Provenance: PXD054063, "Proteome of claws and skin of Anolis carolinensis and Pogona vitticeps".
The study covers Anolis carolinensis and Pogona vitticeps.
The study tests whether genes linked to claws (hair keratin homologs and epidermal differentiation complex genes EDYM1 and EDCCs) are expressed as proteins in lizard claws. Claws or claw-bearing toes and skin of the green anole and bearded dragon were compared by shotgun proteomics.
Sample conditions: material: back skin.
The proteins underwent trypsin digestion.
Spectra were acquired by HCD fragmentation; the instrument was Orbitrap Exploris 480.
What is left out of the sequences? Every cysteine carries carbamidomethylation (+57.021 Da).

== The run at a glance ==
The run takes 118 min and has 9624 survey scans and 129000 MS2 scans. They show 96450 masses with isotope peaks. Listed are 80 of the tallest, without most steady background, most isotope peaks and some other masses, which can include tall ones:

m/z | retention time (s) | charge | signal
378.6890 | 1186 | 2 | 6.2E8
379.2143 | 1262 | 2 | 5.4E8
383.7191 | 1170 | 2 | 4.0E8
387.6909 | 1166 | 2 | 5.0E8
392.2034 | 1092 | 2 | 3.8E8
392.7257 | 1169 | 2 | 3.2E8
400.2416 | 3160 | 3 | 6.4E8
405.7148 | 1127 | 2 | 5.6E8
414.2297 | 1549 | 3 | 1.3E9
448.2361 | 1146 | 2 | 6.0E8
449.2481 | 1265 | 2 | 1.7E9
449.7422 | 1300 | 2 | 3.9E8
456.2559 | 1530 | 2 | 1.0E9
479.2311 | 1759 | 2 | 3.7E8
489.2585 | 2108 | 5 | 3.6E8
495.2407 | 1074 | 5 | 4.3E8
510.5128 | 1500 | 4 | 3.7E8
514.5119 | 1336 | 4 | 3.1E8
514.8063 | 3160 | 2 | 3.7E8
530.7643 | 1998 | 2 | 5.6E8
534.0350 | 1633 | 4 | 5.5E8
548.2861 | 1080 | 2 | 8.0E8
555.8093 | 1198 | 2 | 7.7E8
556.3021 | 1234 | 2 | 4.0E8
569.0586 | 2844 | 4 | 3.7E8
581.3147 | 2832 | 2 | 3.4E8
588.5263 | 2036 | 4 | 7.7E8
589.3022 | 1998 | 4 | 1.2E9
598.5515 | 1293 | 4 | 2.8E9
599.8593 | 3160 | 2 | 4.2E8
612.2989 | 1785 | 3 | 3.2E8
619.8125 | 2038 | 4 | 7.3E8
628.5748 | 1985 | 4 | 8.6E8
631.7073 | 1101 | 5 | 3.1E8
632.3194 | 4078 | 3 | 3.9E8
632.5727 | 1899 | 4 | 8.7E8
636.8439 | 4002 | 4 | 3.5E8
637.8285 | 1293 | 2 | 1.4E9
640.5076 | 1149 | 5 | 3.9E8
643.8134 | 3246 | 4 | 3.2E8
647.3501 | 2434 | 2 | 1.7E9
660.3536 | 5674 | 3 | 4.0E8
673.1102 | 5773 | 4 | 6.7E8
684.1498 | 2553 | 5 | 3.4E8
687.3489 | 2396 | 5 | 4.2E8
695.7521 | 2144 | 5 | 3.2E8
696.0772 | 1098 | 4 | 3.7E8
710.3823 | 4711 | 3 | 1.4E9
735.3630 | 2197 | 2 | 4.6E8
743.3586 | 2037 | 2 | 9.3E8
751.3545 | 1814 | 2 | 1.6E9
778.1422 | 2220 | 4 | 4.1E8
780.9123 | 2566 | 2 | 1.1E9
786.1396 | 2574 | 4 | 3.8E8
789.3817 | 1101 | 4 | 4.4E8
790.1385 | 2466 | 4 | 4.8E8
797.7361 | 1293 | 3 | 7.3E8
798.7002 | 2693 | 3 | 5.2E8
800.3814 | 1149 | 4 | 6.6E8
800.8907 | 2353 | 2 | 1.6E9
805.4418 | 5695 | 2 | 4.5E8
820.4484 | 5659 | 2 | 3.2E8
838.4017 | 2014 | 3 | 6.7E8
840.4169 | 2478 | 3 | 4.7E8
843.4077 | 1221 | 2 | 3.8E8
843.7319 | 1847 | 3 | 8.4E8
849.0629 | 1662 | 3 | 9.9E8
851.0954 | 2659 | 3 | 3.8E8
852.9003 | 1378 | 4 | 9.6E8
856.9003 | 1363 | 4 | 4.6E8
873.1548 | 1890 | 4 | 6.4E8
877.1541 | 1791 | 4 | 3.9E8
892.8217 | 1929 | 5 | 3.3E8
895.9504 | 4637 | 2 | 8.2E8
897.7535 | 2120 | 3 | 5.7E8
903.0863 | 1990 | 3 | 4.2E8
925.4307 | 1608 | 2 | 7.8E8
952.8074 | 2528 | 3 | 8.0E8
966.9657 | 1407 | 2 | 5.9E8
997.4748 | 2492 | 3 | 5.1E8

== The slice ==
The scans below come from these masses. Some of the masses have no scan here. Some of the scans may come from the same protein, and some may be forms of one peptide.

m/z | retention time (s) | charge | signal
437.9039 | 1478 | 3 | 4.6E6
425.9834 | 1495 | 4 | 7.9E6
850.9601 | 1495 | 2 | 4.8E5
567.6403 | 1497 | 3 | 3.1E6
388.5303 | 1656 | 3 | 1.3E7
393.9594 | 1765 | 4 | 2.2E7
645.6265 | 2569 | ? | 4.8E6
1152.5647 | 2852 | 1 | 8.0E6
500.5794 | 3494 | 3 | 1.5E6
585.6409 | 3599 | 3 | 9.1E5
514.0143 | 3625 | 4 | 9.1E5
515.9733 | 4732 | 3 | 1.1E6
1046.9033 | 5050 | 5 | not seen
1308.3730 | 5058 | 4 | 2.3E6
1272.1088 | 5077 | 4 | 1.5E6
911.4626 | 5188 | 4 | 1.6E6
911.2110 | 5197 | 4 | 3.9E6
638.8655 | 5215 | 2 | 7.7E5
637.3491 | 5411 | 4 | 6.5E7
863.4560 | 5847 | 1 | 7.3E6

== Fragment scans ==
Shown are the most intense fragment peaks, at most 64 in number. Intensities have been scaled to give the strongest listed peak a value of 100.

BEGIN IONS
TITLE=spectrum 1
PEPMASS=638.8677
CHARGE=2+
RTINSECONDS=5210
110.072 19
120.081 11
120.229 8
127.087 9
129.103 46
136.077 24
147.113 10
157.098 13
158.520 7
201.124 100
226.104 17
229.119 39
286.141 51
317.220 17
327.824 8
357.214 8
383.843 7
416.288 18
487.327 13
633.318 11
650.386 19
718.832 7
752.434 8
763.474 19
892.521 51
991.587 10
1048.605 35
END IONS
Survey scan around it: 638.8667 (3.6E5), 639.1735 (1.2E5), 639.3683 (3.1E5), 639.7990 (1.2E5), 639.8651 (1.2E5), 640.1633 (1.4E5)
Fragment annotation: y1 147.113, y3 317.220, y4 416.288, y5 487.327, y6 650.386, y7 763.474, y8 892.521, y9 991.587, y10 1048.605, b2 229.119, b3 286.141, y1-H2O 129.103, a2 201.124, GV internal 157.098, imm. Y 136.077
Assignment: DLGVELYAVGIK (secure)
Source protein: Collagen alpha-1(XII) chain isoform X1 (COL12A1, A0ABM5GDJ7)

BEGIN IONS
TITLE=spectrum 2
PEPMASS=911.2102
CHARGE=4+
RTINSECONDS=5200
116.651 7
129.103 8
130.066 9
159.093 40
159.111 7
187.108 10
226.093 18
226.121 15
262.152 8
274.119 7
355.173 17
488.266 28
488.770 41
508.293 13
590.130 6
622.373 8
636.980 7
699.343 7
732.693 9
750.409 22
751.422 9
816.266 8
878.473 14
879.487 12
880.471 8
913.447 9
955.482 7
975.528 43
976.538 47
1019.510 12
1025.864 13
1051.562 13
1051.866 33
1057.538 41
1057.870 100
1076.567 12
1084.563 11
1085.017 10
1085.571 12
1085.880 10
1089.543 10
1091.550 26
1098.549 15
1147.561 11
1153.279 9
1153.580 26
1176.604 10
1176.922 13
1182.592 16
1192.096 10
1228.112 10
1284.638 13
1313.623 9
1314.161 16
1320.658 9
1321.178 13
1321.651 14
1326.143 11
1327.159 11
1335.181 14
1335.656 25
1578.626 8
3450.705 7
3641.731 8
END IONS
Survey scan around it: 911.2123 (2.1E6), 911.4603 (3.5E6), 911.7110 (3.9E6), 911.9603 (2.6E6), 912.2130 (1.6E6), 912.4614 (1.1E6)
Fragment annotation: y2 262.152, y4 508.293, y6 750.409, y7 878.473, y8 975.528, y8++ 488.266, y9 1076.567, b2 187.108, y23-H2O++ 1335.181, y23-NH3++ 1335.656, b3-H2O 355.173, b31-NH3 3450.705, a2 159.111, imm. W 159.093, y8 isotope 976.538
Assignment: VSWTPPAESVDRYRIEYYPAAGGTPQELFVSR (uncertain)
Source protein: Collagen alpha-1(XII) chain isoform X1 (COL12A1, A0ABM5GDJ7), if the peptide is right

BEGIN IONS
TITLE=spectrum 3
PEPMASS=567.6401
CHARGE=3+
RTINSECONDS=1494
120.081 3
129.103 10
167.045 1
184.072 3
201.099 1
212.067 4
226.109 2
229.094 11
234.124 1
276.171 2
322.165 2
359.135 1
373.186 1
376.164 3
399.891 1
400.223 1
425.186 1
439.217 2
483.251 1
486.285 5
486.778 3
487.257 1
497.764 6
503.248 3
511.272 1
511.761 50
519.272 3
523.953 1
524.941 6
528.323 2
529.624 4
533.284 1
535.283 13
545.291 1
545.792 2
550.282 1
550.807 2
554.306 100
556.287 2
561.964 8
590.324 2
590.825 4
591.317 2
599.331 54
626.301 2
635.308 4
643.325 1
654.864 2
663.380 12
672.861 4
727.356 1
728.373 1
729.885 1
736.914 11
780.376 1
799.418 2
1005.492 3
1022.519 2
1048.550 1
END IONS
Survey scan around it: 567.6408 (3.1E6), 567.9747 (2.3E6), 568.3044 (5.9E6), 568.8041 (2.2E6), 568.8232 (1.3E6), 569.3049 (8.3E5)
Fragment annotation: y5 528.323, y9++ 486.285, y10++ 550.807, y11++ 599.331, y12++ 663.380, y13++ 736.914, y14+++ 529.624, b2 229.094, b3 376.164, y1-H2O 129.103, y11-H2O++ 590.324, y11-NH3++ 590.825, y12-NH3++ 654.864, b2-NH3 212.067, b3-NH3 359.135, a2 201.099, prec-NH3+++ 561.964, imm. F 120.081
Assignment: NNFKPEVGMRPGARK (probable)
Source protein: Collagen alpha-1(XII) chain isoform X1 (COL12A1, A0ABM5GDJ7)

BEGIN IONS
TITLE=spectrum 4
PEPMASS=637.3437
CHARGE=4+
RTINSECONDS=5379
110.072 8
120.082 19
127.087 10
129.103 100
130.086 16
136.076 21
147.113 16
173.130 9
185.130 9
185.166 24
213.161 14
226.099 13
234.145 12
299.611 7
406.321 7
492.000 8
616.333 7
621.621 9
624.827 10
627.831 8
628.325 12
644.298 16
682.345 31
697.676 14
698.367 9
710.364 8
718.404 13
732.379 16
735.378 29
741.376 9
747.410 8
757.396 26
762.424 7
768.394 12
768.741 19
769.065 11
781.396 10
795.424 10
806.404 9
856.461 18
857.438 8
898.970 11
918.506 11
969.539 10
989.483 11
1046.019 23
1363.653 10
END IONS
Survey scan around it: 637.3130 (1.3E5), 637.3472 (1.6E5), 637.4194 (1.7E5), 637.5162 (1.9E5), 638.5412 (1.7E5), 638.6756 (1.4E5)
Fragment annotation: y1 147.113, y6 718.404, y8 918.506, y11++ 624.827, y12 1363.653, y12++ 682.345, b6 644.298, b7 757.396, b8 856.461, b9 969.539, b16++ 857.438, y1-H2O 129.103, y1-NH3 130.086, imm. F 120.082
Assignment: TRAEADIVLLVDGSWSIGRPNFK as its M+2 isotope (probable)
Source protein: Collagen alpha-1(XII) chain isoform X1 (COL12A1, A0ABM5GDJ7)

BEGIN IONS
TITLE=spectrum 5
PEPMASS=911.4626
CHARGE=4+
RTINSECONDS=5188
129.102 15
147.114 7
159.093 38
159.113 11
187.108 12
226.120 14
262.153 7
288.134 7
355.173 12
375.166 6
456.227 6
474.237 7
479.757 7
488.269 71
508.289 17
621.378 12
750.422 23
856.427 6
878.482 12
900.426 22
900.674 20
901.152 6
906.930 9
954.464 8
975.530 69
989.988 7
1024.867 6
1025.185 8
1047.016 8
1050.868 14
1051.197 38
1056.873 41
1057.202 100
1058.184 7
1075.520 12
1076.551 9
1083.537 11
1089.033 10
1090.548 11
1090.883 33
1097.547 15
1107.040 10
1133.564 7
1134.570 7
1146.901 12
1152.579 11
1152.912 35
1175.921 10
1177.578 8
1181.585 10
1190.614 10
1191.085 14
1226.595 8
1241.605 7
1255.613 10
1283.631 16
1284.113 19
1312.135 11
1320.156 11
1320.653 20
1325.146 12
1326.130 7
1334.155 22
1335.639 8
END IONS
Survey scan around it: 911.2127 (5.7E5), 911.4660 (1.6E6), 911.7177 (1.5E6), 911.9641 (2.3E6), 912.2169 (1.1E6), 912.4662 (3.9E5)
Fragment annotation: y2 262.153, y4 508.289, y5 621.378, y6 750.422, y7 878.482, y8 975.530, y8++ 488.269, y11 1190.614, y28+++ 1056.873, y29+++ 1090.548, y30+++ 1152.579, y31+++ 1181.585, b2 187.108, b4 474.237, b18++ 1107.040, b20++ 1191.085, b21++ 1226.595, b23++ 1283.631, b24++ 1334.155, y8-NH3++ 479.757, b3-H2O 355.173, b4-H2O 456.227, b24-H2O++ 1325.146, a2 159.113, PQ internal 226.120, WT internal 288.134, SWT internal 375.166, imm. W 159.093, y28+++ isotope 1057.202, y29+++ isotope 1090.883, y30+++ isotope 1152.912
Assignment: VSWTPPAESVDRYRIEYYPAAGGTPQELFVSR as its M+1 isotope (probable)
Source protein: Collagen alpha-1(XII) chain isoform X1 (COL12A1, A0ABM5GDJ7)

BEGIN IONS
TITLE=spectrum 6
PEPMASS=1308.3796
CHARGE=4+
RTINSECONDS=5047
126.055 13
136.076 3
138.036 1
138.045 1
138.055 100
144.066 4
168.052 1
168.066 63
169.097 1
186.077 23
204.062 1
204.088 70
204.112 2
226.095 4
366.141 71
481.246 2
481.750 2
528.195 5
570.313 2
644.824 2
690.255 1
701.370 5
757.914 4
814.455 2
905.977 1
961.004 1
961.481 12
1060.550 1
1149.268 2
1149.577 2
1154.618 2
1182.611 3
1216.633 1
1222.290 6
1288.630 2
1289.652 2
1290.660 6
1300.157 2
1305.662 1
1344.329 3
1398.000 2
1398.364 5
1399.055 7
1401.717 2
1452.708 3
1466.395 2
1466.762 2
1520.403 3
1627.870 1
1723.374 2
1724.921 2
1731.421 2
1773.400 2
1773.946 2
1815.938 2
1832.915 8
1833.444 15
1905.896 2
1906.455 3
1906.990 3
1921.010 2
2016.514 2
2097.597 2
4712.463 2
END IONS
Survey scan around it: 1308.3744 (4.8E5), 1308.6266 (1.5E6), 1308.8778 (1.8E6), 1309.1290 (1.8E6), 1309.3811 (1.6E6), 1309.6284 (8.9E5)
Fragment annotation: y8 961.481, y8++ 481.246, y9 1060.550, b4 570.313, b12 1288.630, b12++ 644.824, b13 1401.717, b13++ 701.370, b14++ 757.914, b15 1627.870, b15++ 814.455, b16-NH3 1773.946, b24-H2O++ 1290.660, ox HexNAc fragment 138.055, ox HexNAc fragment 144.066, ox HexNAc-2H2O 168.066, ox HexNAc-H2O 186.077, ox HexNAc 204.088, ox HexHexNAc 366.141, ox Hex2HexNAc 528.195, Y0+++ 1154.618, Y1+++ 1222.290, Y4+++ 1398.000, Y0++ 1731.421, Y1++ 1832.915, PA internal 169.097, imm. Y 136.076, y8++ isotope 481.750
Assignment: VRWQPVSGASGYLLLYEPVNATVPATEKEMR plus an N-glycan near 1769 Da; its composition is open (probable)
Source protein: Collagen alpha-1(XII) chain isoform X1 (COL12A1, A0ABM5GDJ7)

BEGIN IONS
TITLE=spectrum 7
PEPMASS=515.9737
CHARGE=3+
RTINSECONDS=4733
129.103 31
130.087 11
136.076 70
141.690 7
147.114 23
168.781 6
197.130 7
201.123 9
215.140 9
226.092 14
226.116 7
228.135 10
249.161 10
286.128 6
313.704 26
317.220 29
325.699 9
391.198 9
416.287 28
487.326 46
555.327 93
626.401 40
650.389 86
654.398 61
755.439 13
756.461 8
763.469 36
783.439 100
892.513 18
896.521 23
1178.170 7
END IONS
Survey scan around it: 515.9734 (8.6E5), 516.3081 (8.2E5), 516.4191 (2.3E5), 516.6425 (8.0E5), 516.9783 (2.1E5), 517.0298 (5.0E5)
Against scan 1, this peptide measures about 269.18 Da heavier. Recurring here: that scan's y1, y3, y4, y5, y6, y7 and y8. Moved by the same mass: scan 1's b3 to 555.327 (b5 here).
Fragment annotation: y1 147.114, y3 317.220, y4 416.287, y5 487.326, y6 650.389, y6++ 325.699, y7 763.469, y8 892.513, b5 555.327, b6 654.398, b7 783.439, b8 896.521, y1-H2O 129.103, y1-NH3 130.087, a6 626.401, a7 755.439, AVG internal 228.135, YAVG internal 391.198, imm. Y 136.076
Assignment: LRDLGVELYAVGIK (secure)
Source protein: Collagen alpha-1(XII) chain isoform X1 (COL12A1, A0ABM5GDJ7)

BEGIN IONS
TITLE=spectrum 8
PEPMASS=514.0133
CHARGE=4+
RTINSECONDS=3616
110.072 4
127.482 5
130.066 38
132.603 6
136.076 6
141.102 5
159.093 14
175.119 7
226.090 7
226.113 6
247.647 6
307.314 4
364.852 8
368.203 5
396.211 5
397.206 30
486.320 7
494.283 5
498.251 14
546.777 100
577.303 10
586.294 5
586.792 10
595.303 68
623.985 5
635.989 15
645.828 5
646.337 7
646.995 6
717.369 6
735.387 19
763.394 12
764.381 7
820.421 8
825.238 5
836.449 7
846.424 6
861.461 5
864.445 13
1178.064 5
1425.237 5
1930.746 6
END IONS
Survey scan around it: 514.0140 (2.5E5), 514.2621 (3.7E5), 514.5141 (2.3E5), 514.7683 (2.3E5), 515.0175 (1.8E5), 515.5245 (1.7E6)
Fragment annotation: y1 175.119, y3 494.283, y3++ 247.647, y8++ 498.251, y9++ 546.777, y9+++ 364.852, y10++ 595.303, y10+++ 397.206, y11++ 645.828, b5 577.303, b6 763.394, b7 864.445, y10-H2O++ 586.294, y10-NH3++ 586.792, b7-H2O 846.424, a7 836.449, imm. Y 136.076, imm. W 159.093
Assignment: SFRVSWTPPAESVDRYR (probable)
Source protein: Collagen alpha-1(XII) chain isoform X1 (COL12A1, A0ABM5GDJ7)

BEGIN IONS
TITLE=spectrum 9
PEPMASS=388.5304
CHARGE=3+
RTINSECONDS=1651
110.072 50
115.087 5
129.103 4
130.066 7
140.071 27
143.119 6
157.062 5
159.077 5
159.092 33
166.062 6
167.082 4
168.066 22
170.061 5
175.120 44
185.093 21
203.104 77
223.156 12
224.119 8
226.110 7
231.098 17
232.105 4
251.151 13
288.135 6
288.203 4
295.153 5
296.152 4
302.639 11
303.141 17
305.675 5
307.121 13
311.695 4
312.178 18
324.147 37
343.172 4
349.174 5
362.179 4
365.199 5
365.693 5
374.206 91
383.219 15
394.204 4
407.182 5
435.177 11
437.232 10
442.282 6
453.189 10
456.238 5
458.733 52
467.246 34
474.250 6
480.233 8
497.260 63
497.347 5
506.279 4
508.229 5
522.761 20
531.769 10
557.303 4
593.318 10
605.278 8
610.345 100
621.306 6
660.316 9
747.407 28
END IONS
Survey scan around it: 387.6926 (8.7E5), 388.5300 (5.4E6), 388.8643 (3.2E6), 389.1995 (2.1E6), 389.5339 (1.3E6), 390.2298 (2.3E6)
Fragment annotation: y1 175.120, y2 312.178, y3 383.219, y4 497.260, y5 610.345, y5++ 305.675, y6 747.407, y6++ 374.206, y7++ 467.246, y8++ 531.769, b2 231.098, y2-NH3 295.153, y4-NH3 480.233, y5-NH3 593.318, y6-NH3++ 365.693, y7-NH3++ 458.733, y8-H2O++ 522.761, a2 203.104, HL-CO internal 223.156, HL internal 251.151, WH-CO internal 296.152, WH internal 324.147, EWH-H2O internal 435.177, WHL internal 437.232, EWH internal 453.189, imm. H 110.072, imm. W 159.092
Assignment: TEWHLNAHR (secure)
Source protein: Collagen alpha-1(XII) chain isoform X1 (COL12A1, A0ABM5GDJ7)

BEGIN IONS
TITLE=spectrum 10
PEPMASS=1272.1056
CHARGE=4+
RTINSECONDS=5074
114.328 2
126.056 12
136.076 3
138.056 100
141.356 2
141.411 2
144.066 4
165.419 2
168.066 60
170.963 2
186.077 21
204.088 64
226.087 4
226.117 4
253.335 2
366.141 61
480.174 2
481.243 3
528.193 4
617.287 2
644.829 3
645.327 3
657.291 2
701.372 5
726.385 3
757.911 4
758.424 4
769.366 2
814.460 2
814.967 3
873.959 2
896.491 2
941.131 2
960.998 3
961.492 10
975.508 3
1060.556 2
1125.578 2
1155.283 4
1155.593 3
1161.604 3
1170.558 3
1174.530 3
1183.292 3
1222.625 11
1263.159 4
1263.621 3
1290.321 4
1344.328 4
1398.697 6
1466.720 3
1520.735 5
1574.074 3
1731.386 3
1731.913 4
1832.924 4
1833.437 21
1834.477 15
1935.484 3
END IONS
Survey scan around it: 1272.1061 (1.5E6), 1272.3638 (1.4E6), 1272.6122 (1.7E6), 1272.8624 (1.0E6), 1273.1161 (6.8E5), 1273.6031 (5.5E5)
Fragment annotation: y8 961.492, y8++ 481.243, y9 1060.556, y10 1161.604, b11 1125.578, b12++ 644.829, b13++ 701.372, b14++ 757.911, b15++ 814.460, ox HexNAc fragment 138.056, ox HexNAc fragment 144.066, ox HexNAc-2H2O 168.066, ox HexNAc-H2O 186.077, ox HexNAc 204.088, ox HexHexNAc 366.141, ox Hex2HexNAc 528.193, Y0++ 1731.386, Y1++ 1832.924, imm. Y 136.076, b12++ isotope 645.327, b15++ isotope 814.967, Y1++ isotope 1833.437
Assignment: VRWQPVSGASGYLLLYEPVN[+1622.5816]ATVPATEKEMR as its M+1 isotope (probable)
Source protein: Collagen alpha-1(XII) chain isoform X1 (COL12A1, A0ABM5GDJ7)

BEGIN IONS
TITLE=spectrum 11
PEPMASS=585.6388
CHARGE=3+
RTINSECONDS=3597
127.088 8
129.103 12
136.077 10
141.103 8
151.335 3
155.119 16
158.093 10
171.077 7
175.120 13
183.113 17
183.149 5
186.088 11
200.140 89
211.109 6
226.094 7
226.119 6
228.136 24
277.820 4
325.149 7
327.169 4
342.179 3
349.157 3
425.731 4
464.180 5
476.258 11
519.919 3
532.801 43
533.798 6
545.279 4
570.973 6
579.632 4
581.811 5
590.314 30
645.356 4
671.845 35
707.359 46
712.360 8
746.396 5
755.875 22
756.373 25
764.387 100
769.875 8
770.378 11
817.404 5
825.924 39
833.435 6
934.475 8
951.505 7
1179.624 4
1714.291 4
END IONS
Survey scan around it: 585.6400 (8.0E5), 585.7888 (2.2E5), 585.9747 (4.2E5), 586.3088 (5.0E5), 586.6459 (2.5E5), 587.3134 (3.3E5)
Fragment annotation: y1 175.120, y7++ 425.731, y8 951.505, y8++ 476.258, y9++ 532.801, y10 1179.624, y10++ 590.314, y11++ 671.845, y12++ 707.359, y13++ 764.387, b2 228.136, b3 342.179, y1-NH3 158.093, y5-NH3 645.356, y6-NH3 746.396, y7-NH3 833.435, y8-NH3 934.475, y13-NH3++ 755.875, b2-NH3 211.109, b3-NH3 325.149, a2 200.140, prec-H2O+++ 579.632, NA internal 186.088, NAYD internal 464.180, imm. Y 136.077, y13-NH3++ isotope 756.373
Assignment: NLNAYDITSTTMRVR (secure)
Source protein: Collagen alpha-1(XII) chain isoform X1 (COL12A1, A0ABM5GDJ7)

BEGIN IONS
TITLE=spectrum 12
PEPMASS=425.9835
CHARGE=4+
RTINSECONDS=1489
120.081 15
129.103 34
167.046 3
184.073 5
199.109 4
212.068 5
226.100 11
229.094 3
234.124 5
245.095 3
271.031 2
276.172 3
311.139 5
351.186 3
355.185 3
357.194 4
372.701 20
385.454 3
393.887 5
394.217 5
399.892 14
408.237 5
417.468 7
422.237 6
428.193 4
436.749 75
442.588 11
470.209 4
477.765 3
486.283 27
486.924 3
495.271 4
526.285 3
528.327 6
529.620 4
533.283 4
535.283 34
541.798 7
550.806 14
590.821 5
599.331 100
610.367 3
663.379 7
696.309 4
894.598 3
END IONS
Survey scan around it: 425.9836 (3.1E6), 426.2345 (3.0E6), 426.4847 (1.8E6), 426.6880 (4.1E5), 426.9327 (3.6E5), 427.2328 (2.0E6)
Same neutral mass as scan 3, at another charge and at about the same time. Shared peaks include that scan's b2, y5, y9++, y10++, y11++ and y12++.
Fragment annotation: y5 528.327, y7++ 408.237, y8++ 436.749, y9++ 486.283, y10++ 550.806, y11++ 599.331, y11+++ 399.892, y12++ 663.379, y12+++ 442.588, b2 229.094, y1-H2O 129.103, y10-H2O++ 541.798, y11-NH3++ 590.821, b2-NH3 212.068, FK internal 276.172, imm. F 120.081
Assignment: NNFKPEVGMRPGARK (secure)
Source protein: Collagen alpha-1(XII) chain isoform X1 (COL12A1, A0ABM5GDJ7)

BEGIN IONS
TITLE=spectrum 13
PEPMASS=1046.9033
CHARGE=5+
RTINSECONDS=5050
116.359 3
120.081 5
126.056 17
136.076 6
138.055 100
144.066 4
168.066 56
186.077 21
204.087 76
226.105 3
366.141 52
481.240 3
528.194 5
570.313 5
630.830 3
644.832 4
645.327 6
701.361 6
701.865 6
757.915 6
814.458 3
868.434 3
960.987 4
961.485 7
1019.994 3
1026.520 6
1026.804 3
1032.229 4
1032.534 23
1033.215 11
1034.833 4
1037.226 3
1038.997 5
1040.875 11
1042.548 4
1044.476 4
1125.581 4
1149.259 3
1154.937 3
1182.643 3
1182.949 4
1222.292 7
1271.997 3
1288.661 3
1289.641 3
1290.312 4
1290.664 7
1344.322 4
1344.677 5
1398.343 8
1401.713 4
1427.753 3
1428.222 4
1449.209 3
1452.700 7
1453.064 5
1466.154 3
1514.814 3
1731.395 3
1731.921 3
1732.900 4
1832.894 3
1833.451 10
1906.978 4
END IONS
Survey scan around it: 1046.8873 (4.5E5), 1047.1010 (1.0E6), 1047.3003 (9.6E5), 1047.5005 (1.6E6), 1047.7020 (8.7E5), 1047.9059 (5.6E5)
Fragment annotation: y8 961.485, y8++ 481.240, b4 570.313, b11 1125.581, b12 1288.661, b12++ 644.832, b13 1401.713, b13++ 701.361, b14 1514.814, b14++ 757.915, b15++ 814.458, y9-H2O 1042.548, y13-H2O 1427.753, b24-H2O++ 1290.664, ox HexNAc fragment 138.055, ox HexNAc fragment 144.066, ox HexNAc-2H2O 168.066, ox HexNAc-H2O 186.077, ox HexNAc 204.087, ox HexHexNAc 366.141, ox Hex2HexNAc 528.194, Y1+++ 1222.292, Y0++ 1731.395, imm. Y 136.076, b13++ isotope 701.865
Assignment: VRWQPVSGASGYLLLYEPVNATVPATEKEMR carrying about 1769 Da of N-glycan of unsettled composition (probable)
Source protein: Collagen alpha-1(XII) chain isoform X1 (COL12A1, A0ABM5GDJ7)

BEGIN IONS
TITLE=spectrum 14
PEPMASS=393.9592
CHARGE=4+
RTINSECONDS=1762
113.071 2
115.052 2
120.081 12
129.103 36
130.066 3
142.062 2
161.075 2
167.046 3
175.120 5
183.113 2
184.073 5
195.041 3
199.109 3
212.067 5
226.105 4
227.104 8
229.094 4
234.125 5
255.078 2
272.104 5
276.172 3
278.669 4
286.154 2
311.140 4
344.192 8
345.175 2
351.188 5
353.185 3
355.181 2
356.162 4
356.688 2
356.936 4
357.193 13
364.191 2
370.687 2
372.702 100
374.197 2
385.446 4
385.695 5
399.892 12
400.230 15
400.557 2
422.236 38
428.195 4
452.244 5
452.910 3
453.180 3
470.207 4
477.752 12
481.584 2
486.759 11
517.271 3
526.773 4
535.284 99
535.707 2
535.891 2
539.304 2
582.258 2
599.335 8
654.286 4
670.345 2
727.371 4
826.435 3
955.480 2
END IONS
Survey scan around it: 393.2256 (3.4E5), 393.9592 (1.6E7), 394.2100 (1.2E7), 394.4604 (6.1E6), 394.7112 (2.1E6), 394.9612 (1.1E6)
Compared with scan 3, the neutral mass is about 128.09 Da lighter. Shared peaks include scan 3's b2. Shifted by that mass, divided by the ion's charge: that scan's y5 to 400.230 (y4 here), y9++ to 422.236 (y8++ here), y10++ to 486.759 (y9++ here), y11++ to 535.284 (y10++ here), y12++ to 599.335 (y11++ here).
Fragment annotation: y1 175.120, y4 400.230, y5++ 278.669, y6++ 344.192, y7++ 372.702, y8++ 422.236, y9++ 486.759, y10++ 535.284, y10+++ 357.193, y11++ 599.335, y11+++ 399.892, b2 229.094, y3-NH3 286.154, y5-NH3 539.304, y6-NH3 670.345, y7-NH3 727.371, y7-NH3++ 364.191, y8-NH3 826.435, y9-NH3 955.480, y9-H2O++ 477.752, y10-NH3++ 526.773, b2-NH3 212.067, PE-CO internal 199.109, PE internal 227.104, FK internal 276.172, GMR internal 345.175, imm. F 120.081
Assignment: NNFKPEVGMRPGAR (secure)
Source protein: Collagen alpha-1(XII) chain isoform X1 (COL12A1, A0ABM5GDJ7)

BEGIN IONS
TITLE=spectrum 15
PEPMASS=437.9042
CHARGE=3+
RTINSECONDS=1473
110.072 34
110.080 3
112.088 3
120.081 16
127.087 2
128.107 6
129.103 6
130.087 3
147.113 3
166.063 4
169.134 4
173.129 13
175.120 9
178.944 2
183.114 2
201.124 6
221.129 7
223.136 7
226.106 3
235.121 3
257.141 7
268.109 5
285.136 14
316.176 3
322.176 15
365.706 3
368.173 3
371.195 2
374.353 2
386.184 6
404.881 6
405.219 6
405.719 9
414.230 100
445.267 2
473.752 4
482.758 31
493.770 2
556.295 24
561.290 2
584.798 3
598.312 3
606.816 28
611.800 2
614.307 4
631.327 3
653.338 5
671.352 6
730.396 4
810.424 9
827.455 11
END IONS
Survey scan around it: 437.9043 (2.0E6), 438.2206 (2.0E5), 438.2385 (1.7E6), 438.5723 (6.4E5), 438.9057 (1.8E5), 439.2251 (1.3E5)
Fragment annotation: y1 175.120, y3 445.267, y3++ 223.136, y5 631.327, y6 730.396, y6++ 365.706, y7 827.455, y7++ 414.230, y8++ 482.758, y8+++ 322.176, y9++ 556.295, y10++ 606.816, y10+++ 404.881, b2 201.124, y5-NH3 614.307, y7-NH3 810.424, y7-H2O++ 405.219, y7-NH3++ 405.719, y8-H2O++ 473.752, y10-NH3++ 598.312, b2-H2O 183.114, a2 173.129, HP internal 235.121, FH-CO internal 257.141, FH internal 285.136, TFH-H2O internal 368.173, TFH internal 386.184, PVGENR internal 653.338, imm. H 110.072, imm. R-NH3 112.088, imm. F 120.081
Assignment: VTFHPVGENRR (secure)
Source protein: Collagen alpha-1(XII) chain isoform X1 (COL12A1, A0ABM5GDJ7)

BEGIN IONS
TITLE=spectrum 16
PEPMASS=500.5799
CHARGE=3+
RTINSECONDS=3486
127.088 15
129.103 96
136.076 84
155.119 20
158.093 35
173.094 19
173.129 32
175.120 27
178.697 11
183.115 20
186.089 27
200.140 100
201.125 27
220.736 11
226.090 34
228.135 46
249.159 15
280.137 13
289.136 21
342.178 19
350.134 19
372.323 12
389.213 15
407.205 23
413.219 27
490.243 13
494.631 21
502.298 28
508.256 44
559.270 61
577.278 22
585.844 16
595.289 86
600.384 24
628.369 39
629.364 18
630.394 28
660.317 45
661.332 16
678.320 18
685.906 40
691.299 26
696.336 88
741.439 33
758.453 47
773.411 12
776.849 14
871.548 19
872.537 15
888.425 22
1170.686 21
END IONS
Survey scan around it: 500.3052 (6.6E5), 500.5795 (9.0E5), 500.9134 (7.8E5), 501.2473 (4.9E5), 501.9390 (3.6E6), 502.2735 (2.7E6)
Compared with scan 11, this peptide measures about 255.18 Da lighter. Recurring here: that scan's b2, b3 and y1. Moved by the same mass: that scan's y8 to 696.336 (y6 here).
Fragment annotation: y1 175.120, y3 407.205, y4 508.256, y5 595.289, y6 696.336, b2 228.135, b3 342.178, b4 413.219, b6 691.299, y1-NH3 158.093, y2-NH3 289.136, y4-H2O 490.243, y5-H2O 577.278, y6-H2O 678.320, a2 200.140, NA internal 186.089, AYD internal 350.134, imm. Y 136.076
Assignment: NLNAYDITSTTMR (secure)
Source protein: Collagen alpha-1(XII) chain isoform X1 (COL12A1, A0ABM5GDJ7)
Probably co-isolated: KSLGELIQKLNGAK, 3+, precursor 500.30. Ions: y4 389.213, y5 502.298, b6 628.369, y6 630.394, y7 758.453, y11 1170.686

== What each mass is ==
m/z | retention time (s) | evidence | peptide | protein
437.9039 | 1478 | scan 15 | VTFHPVGENRR | COL12A1
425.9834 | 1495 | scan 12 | NNFKPEVGMRPGARK | COL12A1
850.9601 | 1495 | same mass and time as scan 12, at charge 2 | NNFKPEVGMRPGARK | COL12A1
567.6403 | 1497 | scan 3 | NNFKPEVGMRPGARK | COL12A1
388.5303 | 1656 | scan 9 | TEWHLNAHR | COL12A1
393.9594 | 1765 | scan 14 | NNFKPEVGMRPGAR | COL12A1
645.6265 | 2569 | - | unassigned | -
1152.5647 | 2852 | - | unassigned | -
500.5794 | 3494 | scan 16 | NLNAYDITSTTMR | COL12A1
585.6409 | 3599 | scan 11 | NLNAYDITSTTMRVR | COL12A1
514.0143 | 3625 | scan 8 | SFRVSWTPPAESVDRYR | COL12A1
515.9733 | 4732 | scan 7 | LRDLGVELYAVGIK | COL12A1
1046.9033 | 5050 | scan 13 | VRWQPVSGASGYLLLYEPVNATVPATEKEMR carrying about 1769 Da of N-glycan of unsettled composition | COL12A1
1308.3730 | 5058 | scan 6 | VRWQPVSGASGYLLLYEPVNATVPATEKEMR with an N-glycan of about 1769 Da, composition not settled | COL12A1
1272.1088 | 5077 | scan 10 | VRWQPVSGASGYLLLYEPVN[+1622.5816]ATVPATEKEMR as its M+1 isotope | COL12A1
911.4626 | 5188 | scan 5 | VSWTPPAESVDRYRIEYYPAAGGTPQELFVSR as its M+1 isotope | COL12A1
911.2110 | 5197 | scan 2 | VSWTPPAESVDRYRIEYYPAAGGTPQELFVSR (uncertain) | COL12A1, if the peptide is right
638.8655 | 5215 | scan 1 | DLGVELYAVGIK | COL12A1
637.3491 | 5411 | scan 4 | TRAEADIVLLVDGSWSIGRPNFK as its M+2 isotope | COL12A1
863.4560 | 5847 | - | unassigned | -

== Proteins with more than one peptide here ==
- Scans 1, 3, 4, 5, 6, 7, 8, 9, 10, 11, 12, 13, 14, 15 and 16: 12 peptides of Collagen alpha-1(XII) chain isoform X1 (COL12A1, A0ABM5GDJ7). These scans cover residues 1118-1128, 1193-1215, 1248-1256, 1287-1301, 1322-1335, 1400-1434 and 1480-1523 of its 3124 residues. Scan 2 may belong here too.